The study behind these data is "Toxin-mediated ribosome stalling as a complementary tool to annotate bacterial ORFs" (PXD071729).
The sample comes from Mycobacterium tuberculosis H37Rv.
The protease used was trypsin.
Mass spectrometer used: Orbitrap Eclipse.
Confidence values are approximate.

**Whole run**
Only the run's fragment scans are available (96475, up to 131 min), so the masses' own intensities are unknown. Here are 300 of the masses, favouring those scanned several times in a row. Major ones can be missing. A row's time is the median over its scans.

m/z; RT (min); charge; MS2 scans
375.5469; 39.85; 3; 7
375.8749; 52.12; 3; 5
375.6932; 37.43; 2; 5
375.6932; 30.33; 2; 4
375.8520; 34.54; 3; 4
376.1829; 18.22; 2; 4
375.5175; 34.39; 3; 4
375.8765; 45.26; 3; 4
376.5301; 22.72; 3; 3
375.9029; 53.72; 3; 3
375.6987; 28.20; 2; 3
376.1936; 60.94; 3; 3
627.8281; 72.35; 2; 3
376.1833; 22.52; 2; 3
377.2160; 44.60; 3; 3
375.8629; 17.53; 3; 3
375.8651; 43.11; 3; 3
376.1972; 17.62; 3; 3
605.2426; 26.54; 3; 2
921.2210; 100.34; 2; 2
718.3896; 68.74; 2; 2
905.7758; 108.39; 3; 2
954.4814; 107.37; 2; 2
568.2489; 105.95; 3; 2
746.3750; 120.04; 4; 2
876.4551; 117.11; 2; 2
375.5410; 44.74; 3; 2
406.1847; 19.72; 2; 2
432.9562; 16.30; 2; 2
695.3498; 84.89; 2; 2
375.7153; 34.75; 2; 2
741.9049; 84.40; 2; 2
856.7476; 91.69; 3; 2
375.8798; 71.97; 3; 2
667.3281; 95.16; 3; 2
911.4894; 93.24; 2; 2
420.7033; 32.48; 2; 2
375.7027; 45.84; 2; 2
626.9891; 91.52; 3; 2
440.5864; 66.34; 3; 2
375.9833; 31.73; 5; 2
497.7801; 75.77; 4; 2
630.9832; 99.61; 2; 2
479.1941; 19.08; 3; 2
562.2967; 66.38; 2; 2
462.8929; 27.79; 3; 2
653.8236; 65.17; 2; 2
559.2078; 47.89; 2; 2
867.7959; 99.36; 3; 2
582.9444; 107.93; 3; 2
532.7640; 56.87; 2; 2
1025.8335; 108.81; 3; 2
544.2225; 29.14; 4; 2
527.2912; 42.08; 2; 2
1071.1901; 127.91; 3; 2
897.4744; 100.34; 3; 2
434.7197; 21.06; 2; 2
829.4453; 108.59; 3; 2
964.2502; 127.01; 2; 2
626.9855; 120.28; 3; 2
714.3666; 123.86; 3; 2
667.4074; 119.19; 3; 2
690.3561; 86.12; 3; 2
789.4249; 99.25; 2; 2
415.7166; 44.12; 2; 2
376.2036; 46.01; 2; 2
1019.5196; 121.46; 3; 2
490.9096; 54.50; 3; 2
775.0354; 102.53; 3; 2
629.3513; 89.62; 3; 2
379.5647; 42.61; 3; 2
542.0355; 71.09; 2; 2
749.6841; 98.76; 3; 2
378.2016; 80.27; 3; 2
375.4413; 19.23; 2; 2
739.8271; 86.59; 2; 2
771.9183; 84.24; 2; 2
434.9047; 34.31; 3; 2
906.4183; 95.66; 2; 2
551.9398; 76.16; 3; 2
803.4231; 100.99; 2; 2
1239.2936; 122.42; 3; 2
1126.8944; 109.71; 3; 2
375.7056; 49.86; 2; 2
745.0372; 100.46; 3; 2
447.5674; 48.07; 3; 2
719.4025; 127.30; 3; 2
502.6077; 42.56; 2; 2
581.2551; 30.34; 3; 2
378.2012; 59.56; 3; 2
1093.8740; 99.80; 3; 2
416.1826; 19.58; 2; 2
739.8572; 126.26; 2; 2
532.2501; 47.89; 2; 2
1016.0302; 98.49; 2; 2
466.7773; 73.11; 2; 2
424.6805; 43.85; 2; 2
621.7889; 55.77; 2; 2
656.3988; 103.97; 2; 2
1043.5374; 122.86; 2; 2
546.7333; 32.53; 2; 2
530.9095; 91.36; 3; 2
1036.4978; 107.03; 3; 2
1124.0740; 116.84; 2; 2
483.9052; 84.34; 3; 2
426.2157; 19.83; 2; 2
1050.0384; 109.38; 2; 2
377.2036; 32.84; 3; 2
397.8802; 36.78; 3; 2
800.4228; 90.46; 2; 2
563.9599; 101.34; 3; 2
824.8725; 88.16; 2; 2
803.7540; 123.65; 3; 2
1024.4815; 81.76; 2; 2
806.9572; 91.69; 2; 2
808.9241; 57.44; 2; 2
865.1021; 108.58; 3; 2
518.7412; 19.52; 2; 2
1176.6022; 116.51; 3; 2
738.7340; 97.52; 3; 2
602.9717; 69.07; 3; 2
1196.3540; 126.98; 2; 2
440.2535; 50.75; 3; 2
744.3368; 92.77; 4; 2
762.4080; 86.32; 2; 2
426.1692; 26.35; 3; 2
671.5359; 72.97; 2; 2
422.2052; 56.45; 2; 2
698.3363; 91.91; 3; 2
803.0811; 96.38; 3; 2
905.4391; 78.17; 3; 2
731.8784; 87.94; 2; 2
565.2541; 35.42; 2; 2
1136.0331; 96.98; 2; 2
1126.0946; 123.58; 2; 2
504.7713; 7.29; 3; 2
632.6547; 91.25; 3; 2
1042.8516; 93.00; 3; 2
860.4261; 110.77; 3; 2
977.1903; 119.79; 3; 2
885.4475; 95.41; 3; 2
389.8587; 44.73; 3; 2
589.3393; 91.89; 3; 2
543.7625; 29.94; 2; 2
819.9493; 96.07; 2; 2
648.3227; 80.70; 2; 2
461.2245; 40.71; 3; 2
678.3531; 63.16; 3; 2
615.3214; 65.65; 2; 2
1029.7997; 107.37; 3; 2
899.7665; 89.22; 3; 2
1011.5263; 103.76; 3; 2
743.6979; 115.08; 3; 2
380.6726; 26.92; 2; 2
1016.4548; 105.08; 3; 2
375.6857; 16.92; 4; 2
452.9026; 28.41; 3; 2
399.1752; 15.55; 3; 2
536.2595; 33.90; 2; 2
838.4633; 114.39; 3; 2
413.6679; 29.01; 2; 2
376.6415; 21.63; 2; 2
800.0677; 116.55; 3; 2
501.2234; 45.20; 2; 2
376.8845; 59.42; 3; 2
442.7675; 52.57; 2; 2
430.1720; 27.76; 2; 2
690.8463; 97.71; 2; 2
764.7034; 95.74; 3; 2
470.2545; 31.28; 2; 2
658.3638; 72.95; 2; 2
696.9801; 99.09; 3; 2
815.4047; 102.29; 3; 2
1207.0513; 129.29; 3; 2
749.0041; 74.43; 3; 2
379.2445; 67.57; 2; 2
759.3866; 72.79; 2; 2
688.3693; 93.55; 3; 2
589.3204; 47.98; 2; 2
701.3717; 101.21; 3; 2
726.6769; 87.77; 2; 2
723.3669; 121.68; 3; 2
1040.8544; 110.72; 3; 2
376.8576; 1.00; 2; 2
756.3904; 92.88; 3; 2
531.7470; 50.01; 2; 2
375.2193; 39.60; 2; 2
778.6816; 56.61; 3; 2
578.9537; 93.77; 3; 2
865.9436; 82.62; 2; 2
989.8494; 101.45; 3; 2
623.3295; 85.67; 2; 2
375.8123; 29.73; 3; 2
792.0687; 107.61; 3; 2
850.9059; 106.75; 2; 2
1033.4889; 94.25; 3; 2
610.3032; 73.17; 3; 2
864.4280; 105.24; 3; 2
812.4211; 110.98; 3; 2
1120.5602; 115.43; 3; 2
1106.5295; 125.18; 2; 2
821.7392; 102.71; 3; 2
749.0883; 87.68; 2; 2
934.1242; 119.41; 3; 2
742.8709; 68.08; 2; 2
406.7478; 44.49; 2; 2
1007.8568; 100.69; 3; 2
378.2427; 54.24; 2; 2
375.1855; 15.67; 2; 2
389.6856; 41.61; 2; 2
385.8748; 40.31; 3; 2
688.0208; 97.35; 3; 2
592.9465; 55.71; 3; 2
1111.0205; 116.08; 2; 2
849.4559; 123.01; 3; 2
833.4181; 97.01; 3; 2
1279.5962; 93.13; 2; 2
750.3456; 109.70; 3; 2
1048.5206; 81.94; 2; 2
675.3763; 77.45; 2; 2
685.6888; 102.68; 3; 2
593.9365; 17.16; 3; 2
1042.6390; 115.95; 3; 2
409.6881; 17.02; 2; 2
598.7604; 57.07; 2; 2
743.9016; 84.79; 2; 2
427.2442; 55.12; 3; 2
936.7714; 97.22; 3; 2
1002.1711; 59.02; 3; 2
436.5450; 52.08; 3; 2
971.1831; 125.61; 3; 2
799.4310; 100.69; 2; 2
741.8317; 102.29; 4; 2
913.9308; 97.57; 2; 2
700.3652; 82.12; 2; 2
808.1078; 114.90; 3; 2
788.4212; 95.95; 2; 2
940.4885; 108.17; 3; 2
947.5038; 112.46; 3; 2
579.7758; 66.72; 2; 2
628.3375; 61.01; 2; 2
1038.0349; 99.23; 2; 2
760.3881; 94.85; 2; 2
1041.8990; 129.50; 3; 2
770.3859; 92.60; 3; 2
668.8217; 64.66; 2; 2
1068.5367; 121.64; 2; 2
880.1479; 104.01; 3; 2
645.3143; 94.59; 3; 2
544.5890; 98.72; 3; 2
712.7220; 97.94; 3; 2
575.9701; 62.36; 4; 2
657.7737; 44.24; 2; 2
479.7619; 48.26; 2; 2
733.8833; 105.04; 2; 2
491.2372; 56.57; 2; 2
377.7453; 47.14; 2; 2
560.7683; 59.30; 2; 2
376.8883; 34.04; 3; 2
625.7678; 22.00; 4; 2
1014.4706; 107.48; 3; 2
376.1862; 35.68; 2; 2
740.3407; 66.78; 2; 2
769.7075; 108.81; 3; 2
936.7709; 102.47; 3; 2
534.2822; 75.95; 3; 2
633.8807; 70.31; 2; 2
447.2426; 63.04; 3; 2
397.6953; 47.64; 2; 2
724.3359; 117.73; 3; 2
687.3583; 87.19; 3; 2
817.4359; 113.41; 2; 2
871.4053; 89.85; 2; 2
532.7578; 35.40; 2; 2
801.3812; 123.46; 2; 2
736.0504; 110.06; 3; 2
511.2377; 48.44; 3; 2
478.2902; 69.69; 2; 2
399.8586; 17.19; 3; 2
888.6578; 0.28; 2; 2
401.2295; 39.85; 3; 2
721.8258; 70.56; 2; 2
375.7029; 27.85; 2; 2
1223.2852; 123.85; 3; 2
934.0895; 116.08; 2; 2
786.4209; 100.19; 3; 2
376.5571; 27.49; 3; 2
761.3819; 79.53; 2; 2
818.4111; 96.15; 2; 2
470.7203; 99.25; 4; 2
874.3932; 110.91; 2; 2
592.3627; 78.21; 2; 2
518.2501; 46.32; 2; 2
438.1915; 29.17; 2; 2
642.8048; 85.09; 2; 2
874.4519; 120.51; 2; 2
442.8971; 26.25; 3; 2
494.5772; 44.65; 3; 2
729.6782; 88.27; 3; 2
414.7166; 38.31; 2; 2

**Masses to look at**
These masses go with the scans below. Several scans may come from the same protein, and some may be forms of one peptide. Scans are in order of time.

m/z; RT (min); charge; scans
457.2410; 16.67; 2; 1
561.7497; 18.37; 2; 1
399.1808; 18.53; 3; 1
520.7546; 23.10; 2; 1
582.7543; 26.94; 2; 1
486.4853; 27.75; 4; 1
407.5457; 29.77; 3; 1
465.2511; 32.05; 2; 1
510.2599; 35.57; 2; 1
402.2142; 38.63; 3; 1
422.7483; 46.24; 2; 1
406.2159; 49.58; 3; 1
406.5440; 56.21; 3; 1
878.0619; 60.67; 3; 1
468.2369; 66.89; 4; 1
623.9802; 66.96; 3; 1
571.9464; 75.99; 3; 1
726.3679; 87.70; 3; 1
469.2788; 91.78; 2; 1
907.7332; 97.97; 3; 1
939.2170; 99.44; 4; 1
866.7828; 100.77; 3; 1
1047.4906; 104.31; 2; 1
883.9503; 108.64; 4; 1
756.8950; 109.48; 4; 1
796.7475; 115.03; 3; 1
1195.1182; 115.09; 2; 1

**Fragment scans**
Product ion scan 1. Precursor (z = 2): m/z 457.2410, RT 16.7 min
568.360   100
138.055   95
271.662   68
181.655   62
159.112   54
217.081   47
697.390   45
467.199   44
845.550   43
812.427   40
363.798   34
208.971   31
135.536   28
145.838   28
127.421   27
Annotated peaks: y_5 (568.360), y_6 +E (697.390), y_7 +D (812.427), b_2 +TD (217.081)
Interpretation: TDEPRPAK - probable, 90%
From: Signal peptidase I (lepB, P9WKA1)

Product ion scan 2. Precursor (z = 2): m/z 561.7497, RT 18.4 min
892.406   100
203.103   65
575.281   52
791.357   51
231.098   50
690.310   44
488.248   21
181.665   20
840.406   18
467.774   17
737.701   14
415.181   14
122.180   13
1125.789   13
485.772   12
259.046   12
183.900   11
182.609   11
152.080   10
Annotated peaks: y_4 (488.248), y_5 +S (575.281), y_6 +D (690.310), y_7 +T (791.357), y_8 +T (892.406), b_2 +TE (231.098), b_4-H2O (415.181), a_2 (203.103)
Interpretation: TETTDSPSER - secure, 99%
From: Signal peptidase I (lepB, P9WKA1)

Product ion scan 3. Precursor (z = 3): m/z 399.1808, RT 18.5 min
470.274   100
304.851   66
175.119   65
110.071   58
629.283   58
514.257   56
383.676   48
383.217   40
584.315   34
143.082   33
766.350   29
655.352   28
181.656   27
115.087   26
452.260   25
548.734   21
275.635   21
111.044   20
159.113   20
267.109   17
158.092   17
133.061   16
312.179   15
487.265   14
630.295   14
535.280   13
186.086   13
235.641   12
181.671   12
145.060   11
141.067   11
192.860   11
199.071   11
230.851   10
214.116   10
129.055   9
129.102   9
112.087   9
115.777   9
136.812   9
Annotated peaks: y_1 +R (175.119), y_2 +H (312.179), y_3 +A (383.217), y_4 +M (514.257), y_5 +D (629.283), y_6 +H (766.350), y_6++ (383.676), y_10++ (548.734), y_1-NH3 (158.092), a_2 (159.113), SG internal (145.060), immonium H (110.071), immonium R-NH3 (112.087)
Interpretation: VSGADHDMAHR - secure, 99%
From: Broad-specificity linear acyl-CoA dehydrogenase FadE5 (fadE15, O53158)

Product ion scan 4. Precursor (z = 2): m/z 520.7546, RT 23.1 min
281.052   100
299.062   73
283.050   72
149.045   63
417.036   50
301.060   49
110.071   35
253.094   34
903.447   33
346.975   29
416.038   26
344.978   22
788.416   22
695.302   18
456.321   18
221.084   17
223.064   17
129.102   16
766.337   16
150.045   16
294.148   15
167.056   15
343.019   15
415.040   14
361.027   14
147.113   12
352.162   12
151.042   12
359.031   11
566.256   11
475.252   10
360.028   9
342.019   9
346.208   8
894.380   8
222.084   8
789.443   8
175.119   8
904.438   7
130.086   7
Annotated peaks: y_1 +K (147.113), y_3 +AQ (346.208), y_4 +E (475.252), y_7 +VVD (788.416), y_8 +D (903.447), b_2 +HD (253.094), b_3 +V (352.162), b_5 +VD (566.256), b_6 +E (695.302), b_7 +A (766.337), y_1-H2O (129.102), y_1-NH3 (130.086), immonium H (110.071)
Interpretation: HDVVDEAQK - secure, 99%
From: PPE family protein (PPE9, A0A0E8U682)

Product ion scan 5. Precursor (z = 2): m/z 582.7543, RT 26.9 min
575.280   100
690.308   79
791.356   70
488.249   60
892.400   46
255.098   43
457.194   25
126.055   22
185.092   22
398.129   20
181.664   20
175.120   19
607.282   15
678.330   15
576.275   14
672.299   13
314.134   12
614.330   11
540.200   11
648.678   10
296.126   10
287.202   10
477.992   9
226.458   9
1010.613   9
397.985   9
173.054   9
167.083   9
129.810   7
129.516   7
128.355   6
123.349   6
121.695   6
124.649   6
Compared with scan 2, this peptide measures about 42.01 Da heavier. The peaks in common include scan 2's y_4, y_5, y_6, y_7 and y_8.
Annotated peaks: y_1 +R (175.120), y_4 +PSE (488.249), y_5 +S (575.280), y_6 +D (690.308), y_7 +T (791.356), y_8 +T (892.400), y_6-H2O (672.299), b_2-H2O (255.098), b_4-H2O (457.194), SP-H2O internal (167.083), SP internal (185.092), PSE-H2O internal (296.126), PSE internal (314.134)
Interpretation: [Acetyl]-TETTDSPSER - secure, 99%
From: Signal peptidase I (lepB, P9WKA1)

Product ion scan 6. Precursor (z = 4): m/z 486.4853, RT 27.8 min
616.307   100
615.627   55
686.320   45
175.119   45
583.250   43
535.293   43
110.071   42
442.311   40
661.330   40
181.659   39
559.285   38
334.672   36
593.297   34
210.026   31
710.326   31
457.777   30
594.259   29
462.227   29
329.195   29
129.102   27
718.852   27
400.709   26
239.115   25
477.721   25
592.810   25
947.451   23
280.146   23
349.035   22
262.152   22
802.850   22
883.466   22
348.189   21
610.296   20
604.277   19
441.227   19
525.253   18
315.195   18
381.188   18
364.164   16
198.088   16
Annotated peaks: no ion series assigned
Interpretation: not identified

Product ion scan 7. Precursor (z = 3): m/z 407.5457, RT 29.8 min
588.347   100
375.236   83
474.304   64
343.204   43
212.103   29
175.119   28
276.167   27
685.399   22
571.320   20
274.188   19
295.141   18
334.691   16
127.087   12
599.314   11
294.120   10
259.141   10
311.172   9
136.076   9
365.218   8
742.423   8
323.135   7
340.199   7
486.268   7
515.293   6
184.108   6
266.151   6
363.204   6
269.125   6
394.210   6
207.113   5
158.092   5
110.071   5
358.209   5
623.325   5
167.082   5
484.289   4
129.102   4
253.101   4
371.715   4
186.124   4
Annotated peaks: y_1 +R (175.119), y_2 +V (274.188), y_4 +PD (486.268), y_5 +H (623.325), y_1-NH3 (158.092), immonium H (110.071)
Interpretation: VTIM[Oxidation]HHPDVR - probable, 90%
From: Broad-specificity linear acyl-CoA dehydrogenase FadE5 (fadE15, O53158)
Further peaks fit a co-eluting peptide: AGPNVVTR, 2+, precursor 407.23. Ions: y_2 (276.167), y_3 (375.236), y_4 (474.304), y_5 (588.347), y_6 (685.399), y_7 (742.423)

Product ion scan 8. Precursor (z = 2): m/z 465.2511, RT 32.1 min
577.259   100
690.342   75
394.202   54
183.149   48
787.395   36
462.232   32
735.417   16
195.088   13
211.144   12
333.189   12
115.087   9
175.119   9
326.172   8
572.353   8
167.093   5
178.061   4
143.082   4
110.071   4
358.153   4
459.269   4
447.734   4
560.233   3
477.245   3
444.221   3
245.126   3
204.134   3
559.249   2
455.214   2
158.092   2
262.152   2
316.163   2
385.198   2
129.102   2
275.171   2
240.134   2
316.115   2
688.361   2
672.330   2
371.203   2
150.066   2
Annotated peaks: y_1 +R (175.119), y_4 +ANV (459.269), y_5 +I (572.353), y_6 +Y (735.417), b_2 +GH (195.088), b_3 +Y (358.153), y_1-NH3 (158.092), y_3-NH3 (371.203), a_2 (167.093), immonium H (110.071)
Interpretation: GHYIANVR - probable, 90%
From: Broad-specificity linear acyl-CoA dehydrogenase FadE5 (fadE15, O53158)

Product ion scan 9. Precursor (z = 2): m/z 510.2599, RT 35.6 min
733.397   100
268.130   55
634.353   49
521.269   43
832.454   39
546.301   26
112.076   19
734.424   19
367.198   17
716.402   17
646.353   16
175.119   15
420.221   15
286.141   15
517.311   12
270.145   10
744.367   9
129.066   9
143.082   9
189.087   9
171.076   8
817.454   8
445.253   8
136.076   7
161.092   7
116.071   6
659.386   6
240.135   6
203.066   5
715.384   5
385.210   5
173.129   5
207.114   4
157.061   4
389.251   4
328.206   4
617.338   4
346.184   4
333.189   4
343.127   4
Annotated peaks: y_1 +R (175.119), y_3 +NG (346.184), y_4 +V (445.253), y_5 +T (546.301), y_6 +L (659.386), y_7 +G (716.402), y_8 +T (817.454), b_2 +SD (203.066), b_4-H2O (343.127)
Interpretation: SDTGLTVNGR - secure, 99%
From: Signal peptidase I (lepB, P9WKA1)
Further peaks fit a co-eluting peptide: STVSEQTLR, 2+, precursor 510.77. Ions: b_2 (189.087), y_3 (389.251), y_4 (517.311), y_5 (646.353), y_7 (832.454)

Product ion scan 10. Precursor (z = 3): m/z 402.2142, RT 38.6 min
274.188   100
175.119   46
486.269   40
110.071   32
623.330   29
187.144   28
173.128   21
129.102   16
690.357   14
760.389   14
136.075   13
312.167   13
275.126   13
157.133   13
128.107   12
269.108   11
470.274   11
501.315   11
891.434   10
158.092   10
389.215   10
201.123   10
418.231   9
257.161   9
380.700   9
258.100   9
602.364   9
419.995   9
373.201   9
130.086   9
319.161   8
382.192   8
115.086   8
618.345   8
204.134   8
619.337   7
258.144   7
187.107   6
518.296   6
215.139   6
Against scan 7, the neutral mass is about 15.99 Da lighter. The peaks in common include scan 7's y_1, y_2, y_4 and y_5.
Annotated peaks: y_1 +R (175.119), y_2 +V (274.188), y_3 +D (389.215), y_4 +P (486.269), y_5 +H (623.330), y_5++ (312.167), y_6 +H (760.389), y_6++ (380.700), y_7 +M (891.434), b_2 +VT (201.123), y_1-NH3 (158.092), y_2-NH3 (257.161), a_2 (173.128), TI-CO internal (187.144), TI internal (215.139), MH internal (269.108), HH internal (275.126), IMH internal (382.192), immonium H (110.071)
Interpretation: VTIMHHPDVR - secure, 99%
From: Broad-specificity linear acyl-CoA dehydrogenase FadE5 (fadE15, O53158)

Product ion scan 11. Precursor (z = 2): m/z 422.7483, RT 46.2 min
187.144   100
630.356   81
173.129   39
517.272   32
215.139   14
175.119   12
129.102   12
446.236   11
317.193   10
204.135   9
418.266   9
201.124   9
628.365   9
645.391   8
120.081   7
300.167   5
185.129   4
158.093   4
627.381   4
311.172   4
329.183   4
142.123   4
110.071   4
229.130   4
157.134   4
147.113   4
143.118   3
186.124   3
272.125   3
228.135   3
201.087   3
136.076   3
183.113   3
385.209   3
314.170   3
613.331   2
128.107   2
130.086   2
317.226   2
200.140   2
Annotated peaks: y_1 +R (175.119), y_3 +AA (317.193), y_4 +E (446.236), y_5 +A (517.272), y_6 +L (630.356), b_2 +TI (215.139), y_1-NH3 (158.093), y_2-NH3 (229.130), y_3-NH3 (300.167), y_6-NH3 (613.331), a_2 (187.144), LA-CO internal (157.134), LA internal (185.129), AE internal (201.087), AEA internal (272.125), LAE internal (314.170), LAEA internal (385.209)
Interpretation: TILAEAAR - secure, 99%
From: Broad-specificity linear acyl-CoA dehydrogenase FadE5 (fadE15, O53158)

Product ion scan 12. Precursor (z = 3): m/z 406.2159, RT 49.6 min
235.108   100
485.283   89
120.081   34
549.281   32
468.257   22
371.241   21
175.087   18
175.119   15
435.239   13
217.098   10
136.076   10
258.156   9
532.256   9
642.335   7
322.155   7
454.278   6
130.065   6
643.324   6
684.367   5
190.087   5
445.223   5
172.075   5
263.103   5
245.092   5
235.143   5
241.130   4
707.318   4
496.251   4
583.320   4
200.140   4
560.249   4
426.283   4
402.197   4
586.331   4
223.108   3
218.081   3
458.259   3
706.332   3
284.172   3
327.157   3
Annotated peaks: y_2 +HK (284.172), y_5 +GLE (583.320), y_6 +T (684.367), immonium Y (136.076)
Interpretation: NGVYVTGLEHK - probable, 90%
From: Broad-specificity linear acyl-CoA dehydrogenase FadE5 (fadE15, O53158)

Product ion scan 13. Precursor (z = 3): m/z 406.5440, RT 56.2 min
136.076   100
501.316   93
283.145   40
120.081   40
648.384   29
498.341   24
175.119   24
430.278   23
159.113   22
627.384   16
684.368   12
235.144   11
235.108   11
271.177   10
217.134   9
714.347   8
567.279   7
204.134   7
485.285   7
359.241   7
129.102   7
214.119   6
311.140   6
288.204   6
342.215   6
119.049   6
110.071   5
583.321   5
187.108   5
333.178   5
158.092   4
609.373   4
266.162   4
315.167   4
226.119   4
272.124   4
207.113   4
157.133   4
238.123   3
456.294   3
Annotated peaks: y_1 +R (175.119), y_2 +L (288.204), y_3 +A (359.241), y_4 +A (430.278), y_1-NH3 (158.092), y_2-NH3 (271.177), y_3-NH3 (342.215)
Interpretation: AALQSSDDAALR - favoured, 75%
From: DNA repair protein RecN (recN, P9WHI7), if the peptide is right

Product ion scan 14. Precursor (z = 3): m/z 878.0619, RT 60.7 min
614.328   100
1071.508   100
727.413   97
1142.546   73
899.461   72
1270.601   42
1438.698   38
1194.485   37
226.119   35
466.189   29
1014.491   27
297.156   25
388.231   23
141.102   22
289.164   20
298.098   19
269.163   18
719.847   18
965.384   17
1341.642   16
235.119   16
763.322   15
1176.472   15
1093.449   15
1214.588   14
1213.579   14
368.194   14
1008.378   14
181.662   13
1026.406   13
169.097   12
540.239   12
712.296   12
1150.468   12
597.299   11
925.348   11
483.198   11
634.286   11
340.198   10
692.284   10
Annotated peaks: y_3 +GGR (289.164), y_4 +V (388.231), y_6 +PE (614.328), y_7 +L (727.413), y_9 +GD (899.461), y_10 +D (1014.491), y_11 +G (1071.508), y_12 +A (1142.546), y_13 +A (1213.579), y_14 +G (1270.601), y_15 +A (1341.642), y_16 +P (1438.698), y_16++ (719.847), b_2 +AP (169.097), b_4 +HC[Carbamidomethyl] (466.189), b_6 +PA (634.286), b_7 +E (763.322), b_9 +SD (965.384), b_9++ (483.198), b_10 +Q (1093.449), b_11 +T (1194.485), y_6-NH3 (597.299), b_11-H2O (1176.472), a_2 (141.102), PAG internal (226.119), PH internal (235.119), PAGA internal (297.156), HC[Carbamidomethyl] internal (298.098), PAGAA internal (368.194), PHC[Carbamidomethyl]PAE internal (692.284), y_13 isotope (1214.588)
Interpretation: APHC[Carbamidomethyl]PAESDQTPAGAAGDGDLPEVGGR - secure, 99%
From: PPE family protein (PPE9, A0A0E8U682)

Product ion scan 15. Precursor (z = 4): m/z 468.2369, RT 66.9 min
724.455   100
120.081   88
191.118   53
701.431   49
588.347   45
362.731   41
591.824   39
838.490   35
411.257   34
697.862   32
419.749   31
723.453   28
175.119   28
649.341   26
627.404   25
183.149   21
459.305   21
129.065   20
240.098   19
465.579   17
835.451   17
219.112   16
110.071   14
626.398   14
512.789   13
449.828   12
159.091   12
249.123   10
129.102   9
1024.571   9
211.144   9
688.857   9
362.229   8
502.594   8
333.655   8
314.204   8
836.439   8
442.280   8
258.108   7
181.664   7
Annotated peaks: y_1 +R (175.119), y_4 +GVK (459.305), y_5 +E (588.347), y_6 +I (701.431), y_7 +H (838.490), y_7++ (419.749), y_8 +W (1024.571), y_8++ (512.789), y_10++ +GT (591.824), y_11++ +D (649.341), y_12++ +P (697.862), y_12+++ (465.579), b_2 +AF (219.112), y_4-NH3 (442.280), y_12-H2O++ (688.857), a_2 (191.118), EQ-H2O internal (240.098), EQ internal (258.108), immonium H (110.071), immonium F (120.081), immonium W (159.091)
Interpretation: AFEQPDGTWHIEGVKR - secure, 99%
From: Broad-specificity linear acyl-CoA dehydrogenase FadE5 (fadE15, O53158)

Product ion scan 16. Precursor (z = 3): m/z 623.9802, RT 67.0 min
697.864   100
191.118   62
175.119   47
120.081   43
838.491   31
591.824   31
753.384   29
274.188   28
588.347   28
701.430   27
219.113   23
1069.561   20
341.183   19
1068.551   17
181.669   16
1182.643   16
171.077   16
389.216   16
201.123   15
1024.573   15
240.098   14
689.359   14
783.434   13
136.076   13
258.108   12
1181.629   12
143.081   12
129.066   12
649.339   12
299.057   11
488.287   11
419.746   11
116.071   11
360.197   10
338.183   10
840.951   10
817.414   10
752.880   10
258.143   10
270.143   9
Same neutral mass as scan 15, at another charge and at about the same time. Shared peaks include that scan's y_5, y_6, y_7, y_7++, y_8, y_10++, y_11++ and y_12++.
Annotated peaks: y_1 +R (175.119), y_5 (588.347), y_6 +I (701.430), y_7 +H (838.491), y_7++ (419.746), y_8 +W (1024.573), y_10 +GT (1182.643), y_10++ (591.824), y_11++ +D (649.339), y_12++ +P (697.864), b_2 +AF (219.113), y_12-NH3++ (689.359), y_13-H2O++ (752.880), y_13-NH3++ (753.384), y_14-H2O++ (817.414), a_2 (191.118), EQ-H2O internal (240.098), EQ internal (258.108), immonium F (120.081)
Interpretation: AFEQPDGTWHIEGVKR - secure, 99%
From: Broad-specificity linear acyl-CoA dehydrogenase FadE5 (fadE15, O53158)

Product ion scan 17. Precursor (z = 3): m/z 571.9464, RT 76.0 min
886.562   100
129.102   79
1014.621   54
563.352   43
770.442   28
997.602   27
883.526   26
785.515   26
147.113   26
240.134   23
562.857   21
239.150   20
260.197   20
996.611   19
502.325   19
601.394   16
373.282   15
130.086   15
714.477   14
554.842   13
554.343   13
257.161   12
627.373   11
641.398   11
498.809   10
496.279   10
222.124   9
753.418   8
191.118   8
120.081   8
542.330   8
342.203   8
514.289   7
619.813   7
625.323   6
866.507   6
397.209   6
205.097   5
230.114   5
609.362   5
Annotated peaks: y_1 +K (147.113), y_11++ (619.813), y_1-H2O (129.102), y_1-NH3 (130.086), a_2 (191.118), immonium F (120.081)
Interpretation: AFEQPDGTWHIEGVK - uncertain, 60%
From: Broad-specificity linear acyl-CoA dehydrogenase FadE5 (fadE15, O53158), if the peptide is right

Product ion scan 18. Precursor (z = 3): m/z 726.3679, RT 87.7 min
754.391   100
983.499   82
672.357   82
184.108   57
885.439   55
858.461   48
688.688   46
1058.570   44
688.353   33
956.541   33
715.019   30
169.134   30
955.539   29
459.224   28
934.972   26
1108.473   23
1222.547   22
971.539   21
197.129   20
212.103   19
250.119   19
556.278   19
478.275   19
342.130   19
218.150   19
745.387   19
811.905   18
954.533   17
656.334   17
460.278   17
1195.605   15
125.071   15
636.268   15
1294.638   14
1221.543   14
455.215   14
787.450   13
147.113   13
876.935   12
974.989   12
Annotated peaks: y_1 +K (147.113), y_2 +A (218.150), y_4 +EL (460.278), y_6 +PD (672.357), y_8 +SV (858.461), y_9 +I (971.539), y_10 +S (1058.570), y_14++ (754.391), y_15++ +D (811.905), y_16++ +F (885.439), y_17++ +V (934.972), y_18++ +P (983.499), y_19+++ +P (688.353), b_2 +NP (212.103), y_14-H2O++ (745.387), y_18-NH3++ (974.989), a_2 (184.108), PV-CO internal (169.134), PV internal (197.129), PDE internal (342.130), PDEL internal (455.215), PVFD internal (459.224), PPVFD internal (556.278), y_19+++ isotope (688.688)
Interpretation: NPPVFDPNTHSISVPDELAK - secure, 99%
From: Broad-specificity linear acyl-CoA dehydrogenase FadE5 (fadE15, O53158)

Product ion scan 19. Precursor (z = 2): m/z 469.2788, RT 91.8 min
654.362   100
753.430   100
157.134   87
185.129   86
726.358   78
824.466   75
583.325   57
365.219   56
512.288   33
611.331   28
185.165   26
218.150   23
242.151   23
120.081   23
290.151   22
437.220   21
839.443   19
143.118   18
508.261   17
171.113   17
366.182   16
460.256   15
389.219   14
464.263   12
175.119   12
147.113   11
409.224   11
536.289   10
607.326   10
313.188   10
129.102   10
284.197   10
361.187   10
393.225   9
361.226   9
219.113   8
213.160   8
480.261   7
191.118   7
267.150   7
Annotated peaks: y_1 +K (147.113), y_2 +A (218.150), y_3 +F (365.219), y_4 +F (512.288), y_5 +A (583.325), y_6 +A (654.362), y_7 +V (753.430), y_8 +A (824.466), b_2 +IA (185.129), b_3 +V (284.197), y_1-H2O (129.102), a_2 (157.134), AV-CO internal (143.118), AV internal (171.113), AF-CO internal (191.118), AF internal (219.113), AVA internal (242.151), AAF internal (290.151), AVAA internal (313.188), AFF internal (366.182), VAAF internal (389.219), AAFF internal (437.220), immonium F (120.081)
Interpretation: IAVAAFFAK - secure, 99%
From: Broad-specificity linear acyl-CoA dehydrogenase FadE5 (fadE15, O53158)
Further peaks fit a co-eluting peptide: VLDFAAFR, 2+, precursor 469.76. Ions: y_1 (175.119), b_2 (213.160), y_3 (393.225), y_4 (464.263), y_5 (611.331), y_6 (726.358), y_7 (839.443)

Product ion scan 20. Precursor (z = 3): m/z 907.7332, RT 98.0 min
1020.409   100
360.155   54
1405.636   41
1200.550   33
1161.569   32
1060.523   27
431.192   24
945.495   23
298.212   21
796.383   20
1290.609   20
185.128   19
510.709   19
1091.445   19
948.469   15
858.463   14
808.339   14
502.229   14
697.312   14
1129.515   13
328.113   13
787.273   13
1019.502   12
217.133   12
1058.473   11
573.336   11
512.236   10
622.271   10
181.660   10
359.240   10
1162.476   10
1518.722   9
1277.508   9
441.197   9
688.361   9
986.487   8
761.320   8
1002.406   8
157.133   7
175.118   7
Annotated peaks: y_6 (622.271), y_10 (1020.409), y_10++ (510.709), y_11 +A (1091.445), y_12 +A (1162.476), y_13 +D (1277.508), y_15++ +PF (761.320), b_3 +DPD (328.113), b_4 +I (441.197), b_5 +A (512.236), b_7 +GQ (697.312), b_8 +V (796.383), b_10 +FD (1058.473), b_11 +A (1129.515), b_12 +A (1200.550), y_10-H2O (1002.406), PFD internal (360.155), APFD internal (431.192), PFDAA internal (502.229)
Interpretation: DPDIAGQVFDAAPFDAAPDADSEGDSK - secure, 99%
From: Signal peptidase I (lepB, P9WKA1)
Further peaks fit a co-eluting peptide: IAILDETDSGLDVDALR, 2+, precursor 908.47. Ions: y_1 (175.118), b_2 (185.128), b_3 (298.212), y_3 (359.240), y_5 (573.336), y_6 (688.361), y_8 (858.463), y_9 (945.495), y_10 (1060.523), y_11 (1161.569), y_12 (1290.609), y_13 (1405.636), y_14 (1518.722)

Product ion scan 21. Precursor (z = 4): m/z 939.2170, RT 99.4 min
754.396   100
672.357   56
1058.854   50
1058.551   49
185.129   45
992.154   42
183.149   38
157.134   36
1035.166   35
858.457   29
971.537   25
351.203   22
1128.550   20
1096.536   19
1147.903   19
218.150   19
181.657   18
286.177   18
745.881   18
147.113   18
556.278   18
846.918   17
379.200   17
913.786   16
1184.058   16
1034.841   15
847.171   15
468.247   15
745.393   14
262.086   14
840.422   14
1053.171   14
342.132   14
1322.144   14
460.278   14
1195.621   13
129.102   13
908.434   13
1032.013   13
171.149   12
Against scan 18, this peptide measures about 1576.76 Da heavier. The peaks in common include scan 18's y_1, y_2, y_4, y_6, y_8, y_9 and y_14++.
Annotated peaks: y_1 +K (147.113), y_2 +A (218.150), y_4 +EL (460.278), y_6 +PD (672.357), y_8 +SV (858.457), y_9 +I (971.537), y_11 +HS (1195.621), y_14++ +PNT (754.396), y_19++ (1032.013), y_23+++ (840.422), y_25+++ +GY (913.786), y_28+++ +ESF (1034.841), y_31+++ +PIA (1128.550), b_2 +LA (185.129), b_5 +EGP (468.247), y_1-H2O (129.102), y_14-H2O++ (745.393), y_14-NH3++ (745.881), a_2 (157.134), a_3 (286.177), PDE internal (342.132), PPVFD internal (556.278)
Interpretation: LAEGPIAESFGYADRNPPVFDPNTHSISVPDELAK - probable, 90%
From: Broad-specificity linear acyl-CoA dehydrogenase FadE5 (fadE15, O53158)

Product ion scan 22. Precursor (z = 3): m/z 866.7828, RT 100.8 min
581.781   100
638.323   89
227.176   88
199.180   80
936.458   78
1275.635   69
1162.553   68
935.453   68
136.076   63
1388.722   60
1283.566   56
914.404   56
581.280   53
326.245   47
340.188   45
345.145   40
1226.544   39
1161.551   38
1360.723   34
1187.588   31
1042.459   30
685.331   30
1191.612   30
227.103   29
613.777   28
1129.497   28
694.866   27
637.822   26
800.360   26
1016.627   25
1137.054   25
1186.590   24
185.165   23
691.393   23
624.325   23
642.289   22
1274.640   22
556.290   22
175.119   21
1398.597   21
Annotated peaks: y_1 +R (175.119), y_4 +AFY (556.290), y_5 +E (685.331), y_6 +D (800.360), y_7 +N (914.404), y_8 +Q (1042.459), y_9 +S (1129.497), y_10 +P (1226.544), y_10++ (613.777), y_11 +G (1283.566), y_11++ (642.289), y_12 +D (1398.597), y_22++ (1137.054), y_23++ +V (1186.590), b_2 +LL (227.176), b_3 +V (326.245), b_11 (1016.627), a_2 (199.180), immonium Y (136.076)
Interpretation: LLVLAGVAHAALADGPSQNDEAFYR - secure, 99%
From: Broad-specificity linear acyl-CoA dehydrogenase FadE5 (fadE15, O53158)

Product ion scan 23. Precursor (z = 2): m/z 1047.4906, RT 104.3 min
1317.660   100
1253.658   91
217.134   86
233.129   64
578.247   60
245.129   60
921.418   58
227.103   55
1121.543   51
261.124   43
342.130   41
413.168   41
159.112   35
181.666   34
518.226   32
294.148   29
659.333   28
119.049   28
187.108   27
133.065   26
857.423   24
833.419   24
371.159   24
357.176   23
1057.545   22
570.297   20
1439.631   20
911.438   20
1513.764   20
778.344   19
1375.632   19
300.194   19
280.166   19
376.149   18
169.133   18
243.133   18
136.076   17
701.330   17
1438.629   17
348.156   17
Annotated peaks: y_5 (578.247), y_7 +RV (833.419), y_12 (1438.629), b_2 +SV (187.108), b_3 +I (300.194), a_2 (159.112), y_12 isotope (1439.631)
Interpretation: SVIENIDDDIM[Oxidation]RVPEDAF - probable, 90%
From: Broad-specificity linear acyl-CoA dehydrogenase FadE5 (fadE15, O53158)
Further peaks fit a co-eluting peptide: SGEPFPYPVTVGYMYIM[Oxidation]K, 2+, precursor 1048.00. Ions: y_2 (294.148), b_4 (371.159), b_5 (518.226), y_4 (570.297), b_7 (778.344), y_9 (1121.543), y_11 (1317.660)

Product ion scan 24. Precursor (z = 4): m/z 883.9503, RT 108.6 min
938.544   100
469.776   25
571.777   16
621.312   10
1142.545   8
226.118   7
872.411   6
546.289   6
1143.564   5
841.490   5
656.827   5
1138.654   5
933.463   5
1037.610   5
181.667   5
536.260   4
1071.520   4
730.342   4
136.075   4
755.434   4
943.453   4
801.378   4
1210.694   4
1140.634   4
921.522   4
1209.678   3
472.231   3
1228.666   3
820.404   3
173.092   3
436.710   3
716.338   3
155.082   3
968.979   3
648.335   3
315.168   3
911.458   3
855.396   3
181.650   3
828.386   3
Annotated peaks: y_8 (841.490), y_9 +P (938.544), y_9++ (469.776), y_10 +V (1037.610), y_11 +T (1138.654), b_2 +AT (173.092), b_4 +AA (315.168), b_8 (730.342), b_9 +A (801.378), b_10 +A (872.411), b_11 +A (943.453), b_12 +Q (1071.520), b_13 +A (1142.545), y_9-NH3 (921.522), b_2-H2O (155.082), b_3-H2O (226.118), b_10-NH3 (855.396), immonium Y (136.075)
Interpretation: ATAASAEQAAAQAVAAANAYESAYAATVPPTVIAANR - probable, 90%
From: PPE family protein (PPE9, A0A0E8U682)

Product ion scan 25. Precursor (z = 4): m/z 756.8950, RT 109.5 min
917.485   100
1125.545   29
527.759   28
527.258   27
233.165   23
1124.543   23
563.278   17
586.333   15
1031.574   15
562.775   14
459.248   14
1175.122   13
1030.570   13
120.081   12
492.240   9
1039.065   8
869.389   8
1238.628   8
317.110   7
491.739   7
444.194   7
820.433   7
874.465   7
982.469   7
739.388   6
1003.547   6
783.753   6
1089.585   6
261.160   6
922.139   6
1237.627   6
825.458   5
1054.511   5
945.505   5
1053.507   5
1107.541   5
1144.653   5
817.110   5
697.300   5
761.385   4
Annotated peaks: y_16++ (825.458), y_19++ +ENI (1003.547), y_20++ +A (1039.065), y_21++ +T (1089.585), y_23++ +GN (1175.122), y_23+++ (783.753), y_28+++ (922.139), b_2 +FI (261.160), a_2 (233.165), SGGD internal (317.110), immonium F (120.081)
Interpretation: FISGGDVGNTAENIFHLVLARPEGAGPGTK - uncertain, 60%
From: Broad-specificity linear acyl-CoA dehydrogenase FadE5 (fadE15, O53158), if the peptide is right
Further peaks fit a co-eluting peptide: MPGGTPSSPGLAAILPSFPSNLR, 3+, precursor 756.40. Ions: b_5 (444.194), y_5 (586.333), y_7 (820.433), b_10 (869.389), y_8 (917.485), b_11 (982.469), y_9 (1030.570), b_12 (1053.507), b_13 (1124.543), b_14 (1237.627)

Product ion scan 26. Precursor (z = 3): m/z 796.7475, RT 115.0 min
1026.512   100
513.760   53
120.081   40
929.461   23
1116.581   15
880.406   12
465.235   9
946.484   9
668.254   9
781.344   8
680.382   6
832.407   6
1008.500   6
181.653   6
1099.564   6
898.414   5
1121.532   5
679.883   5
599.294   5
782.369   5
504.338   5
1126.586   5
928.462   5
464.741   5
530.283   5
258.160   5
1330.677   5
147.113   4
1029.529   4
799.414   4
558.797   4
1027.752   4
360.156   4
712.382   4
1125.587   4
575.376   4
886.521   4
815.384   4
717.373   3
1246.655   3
Annotated peaks: y_1 +K (147.113), y_6 (717.373), y_7 +D (832.407), y_8 +P (929.461), y_8++ (465.235), y_9 +P (1026.512), y_9++ (513.760), y_10 +V (1125.587), b_5 (599.294), b_6 +L (712.382), b_7 +S (799.414), b_8 +F (946.484), b_10 +IG (1116.581), y_7-NH3 (815.384), y_9-H2O (1008.500), b_8-H2O (928.462), b_10-NH3 (1099.564), a_2 (258.160), PPDEND internal (668.254), immonium F (120.081), y_10 isotope (1126.586)
Interpretation: WVQNALSFIGFVPPDENDLVK - secure, 99%
From: Signal peptidase I (lepB, P9WKA1)

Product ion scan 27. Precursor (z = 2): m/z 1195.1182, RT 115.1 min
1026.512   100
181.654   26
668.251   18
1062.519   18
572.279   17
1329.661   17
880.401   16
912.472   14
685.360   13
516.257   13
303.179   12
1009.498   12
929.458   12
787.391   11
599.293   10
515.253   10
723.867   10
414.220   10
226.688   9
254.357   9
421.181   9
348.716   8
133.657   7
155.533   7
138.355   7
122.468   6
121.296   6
Annotated peaks: y_8 (929.458), y_9 +P (1026.512), y_12 +GFV (1329.661), b_5 (599.293), PPDEND internal (668.251)
Interpretation: WVQNALSFIGFVPPDENDLVK selected as M+1 - probable, 90%
From: Signal peptidase I (lepB, P9WKA1)

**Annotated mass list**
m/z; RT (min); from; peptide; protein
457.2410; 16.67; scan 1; TDEPRPAK; lepB
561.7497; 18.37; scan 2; TETTDSPSER; lepB
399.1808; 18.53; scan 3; VSGADHDMAHR; fadE15
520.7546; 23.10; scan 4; HDVVDEAQK; PPE9
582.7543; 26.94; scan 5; [Acetyl]-TETTDSPSER; lepB
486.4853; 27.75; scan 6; no label; -
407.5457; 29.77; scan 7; VTIM[Oxidation]HHPDVR; fadE15
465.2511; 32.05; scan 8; GHYIANVR; fadE15
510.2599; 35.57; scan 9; SDTGLTVNGR; lepB
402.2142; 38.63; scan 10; VTIMHHPDVR; fadE15
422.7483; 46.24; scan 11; TILAEAAR; fadE15
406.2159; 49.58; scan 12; NGVYVTGLEHK; fadE15
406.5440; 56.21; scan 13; AALQSSDDAALR (uncertain); recN, if the peptide is right
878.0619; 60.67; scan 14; APHC[Carbamidomethyl]PAESDQTPAGAAGDGDLPEVGGR; PPE9
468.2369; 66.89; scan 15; AFEQPDGTWHIEGVKR; fadE15
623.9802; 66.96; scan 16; AFEQPDGTWHIEGVKR; fadE15
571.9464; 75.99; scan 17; AFEQPDGTWHIEGVK (uncertain); fadE15, if the peptide is right
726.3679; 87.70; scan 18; NPPVFDPNTHSISVPDELAK; fadE15
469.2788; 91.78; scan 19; IAVAAFFAK; fadE15
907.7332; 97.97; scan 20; DPDIAGQVFDAAPFDAAPDADSEGDSK; lepB
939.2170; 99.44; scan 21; LAEGPIAESFGYADRNPPVFDPNTHSISVPDELAK; fadE15
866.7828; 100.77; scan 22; LLVLAGVAHAALADGPSQNDEAFYR; fadE15
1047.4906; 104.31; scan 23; SVIENIDDDIM[Oxidation]RVPEDAF; fadE15
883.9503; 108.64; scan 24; ATAASAEQAAAQAVAAANAYESAYAATVPPTVIAANR; PPE9
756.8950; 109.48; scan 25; FISGGDVGNTAENIFHLVLARPEGAGPGTK (uncertain); fadE15, if the peptide is right
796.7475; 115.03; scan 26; WVQNALSFIGFVPPDENDLVK; lepB
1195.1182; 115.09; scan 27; WVQNALSFIGFVPPDENDLVK selected as M+1; lepB

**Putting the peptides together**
- Scans 1, 2, 5, 9, 20, 26 and 27: 5 peptides of Signal peptidase I (lepB, P9WKA1). These scans cover residues 2-11, 24-50, 54-61, 154-174 and 188-197 of its 294 residues.
- Scans 3, 7, 8, 10, 11, 12, 15, 16, 18, 19, 21, 22 and 23: 11 peptides of Broad-specificity linear acyl-CoA dehydrogenase FadE5 (fadE15, O53158). These scans cover residues 2-9, 40-82, 180-195, 248-258, 343-352, 384-394, 546-570, 573-581 and 592-609 of its 609 residues. Scans 17 and 25 may belong here too.
- Scans 4, 14 and 24: 3 peptides of PPE family protein (PPE9, A0A0E8U682). These scans cover residues 78-114 and 252-287 of its 443 residues.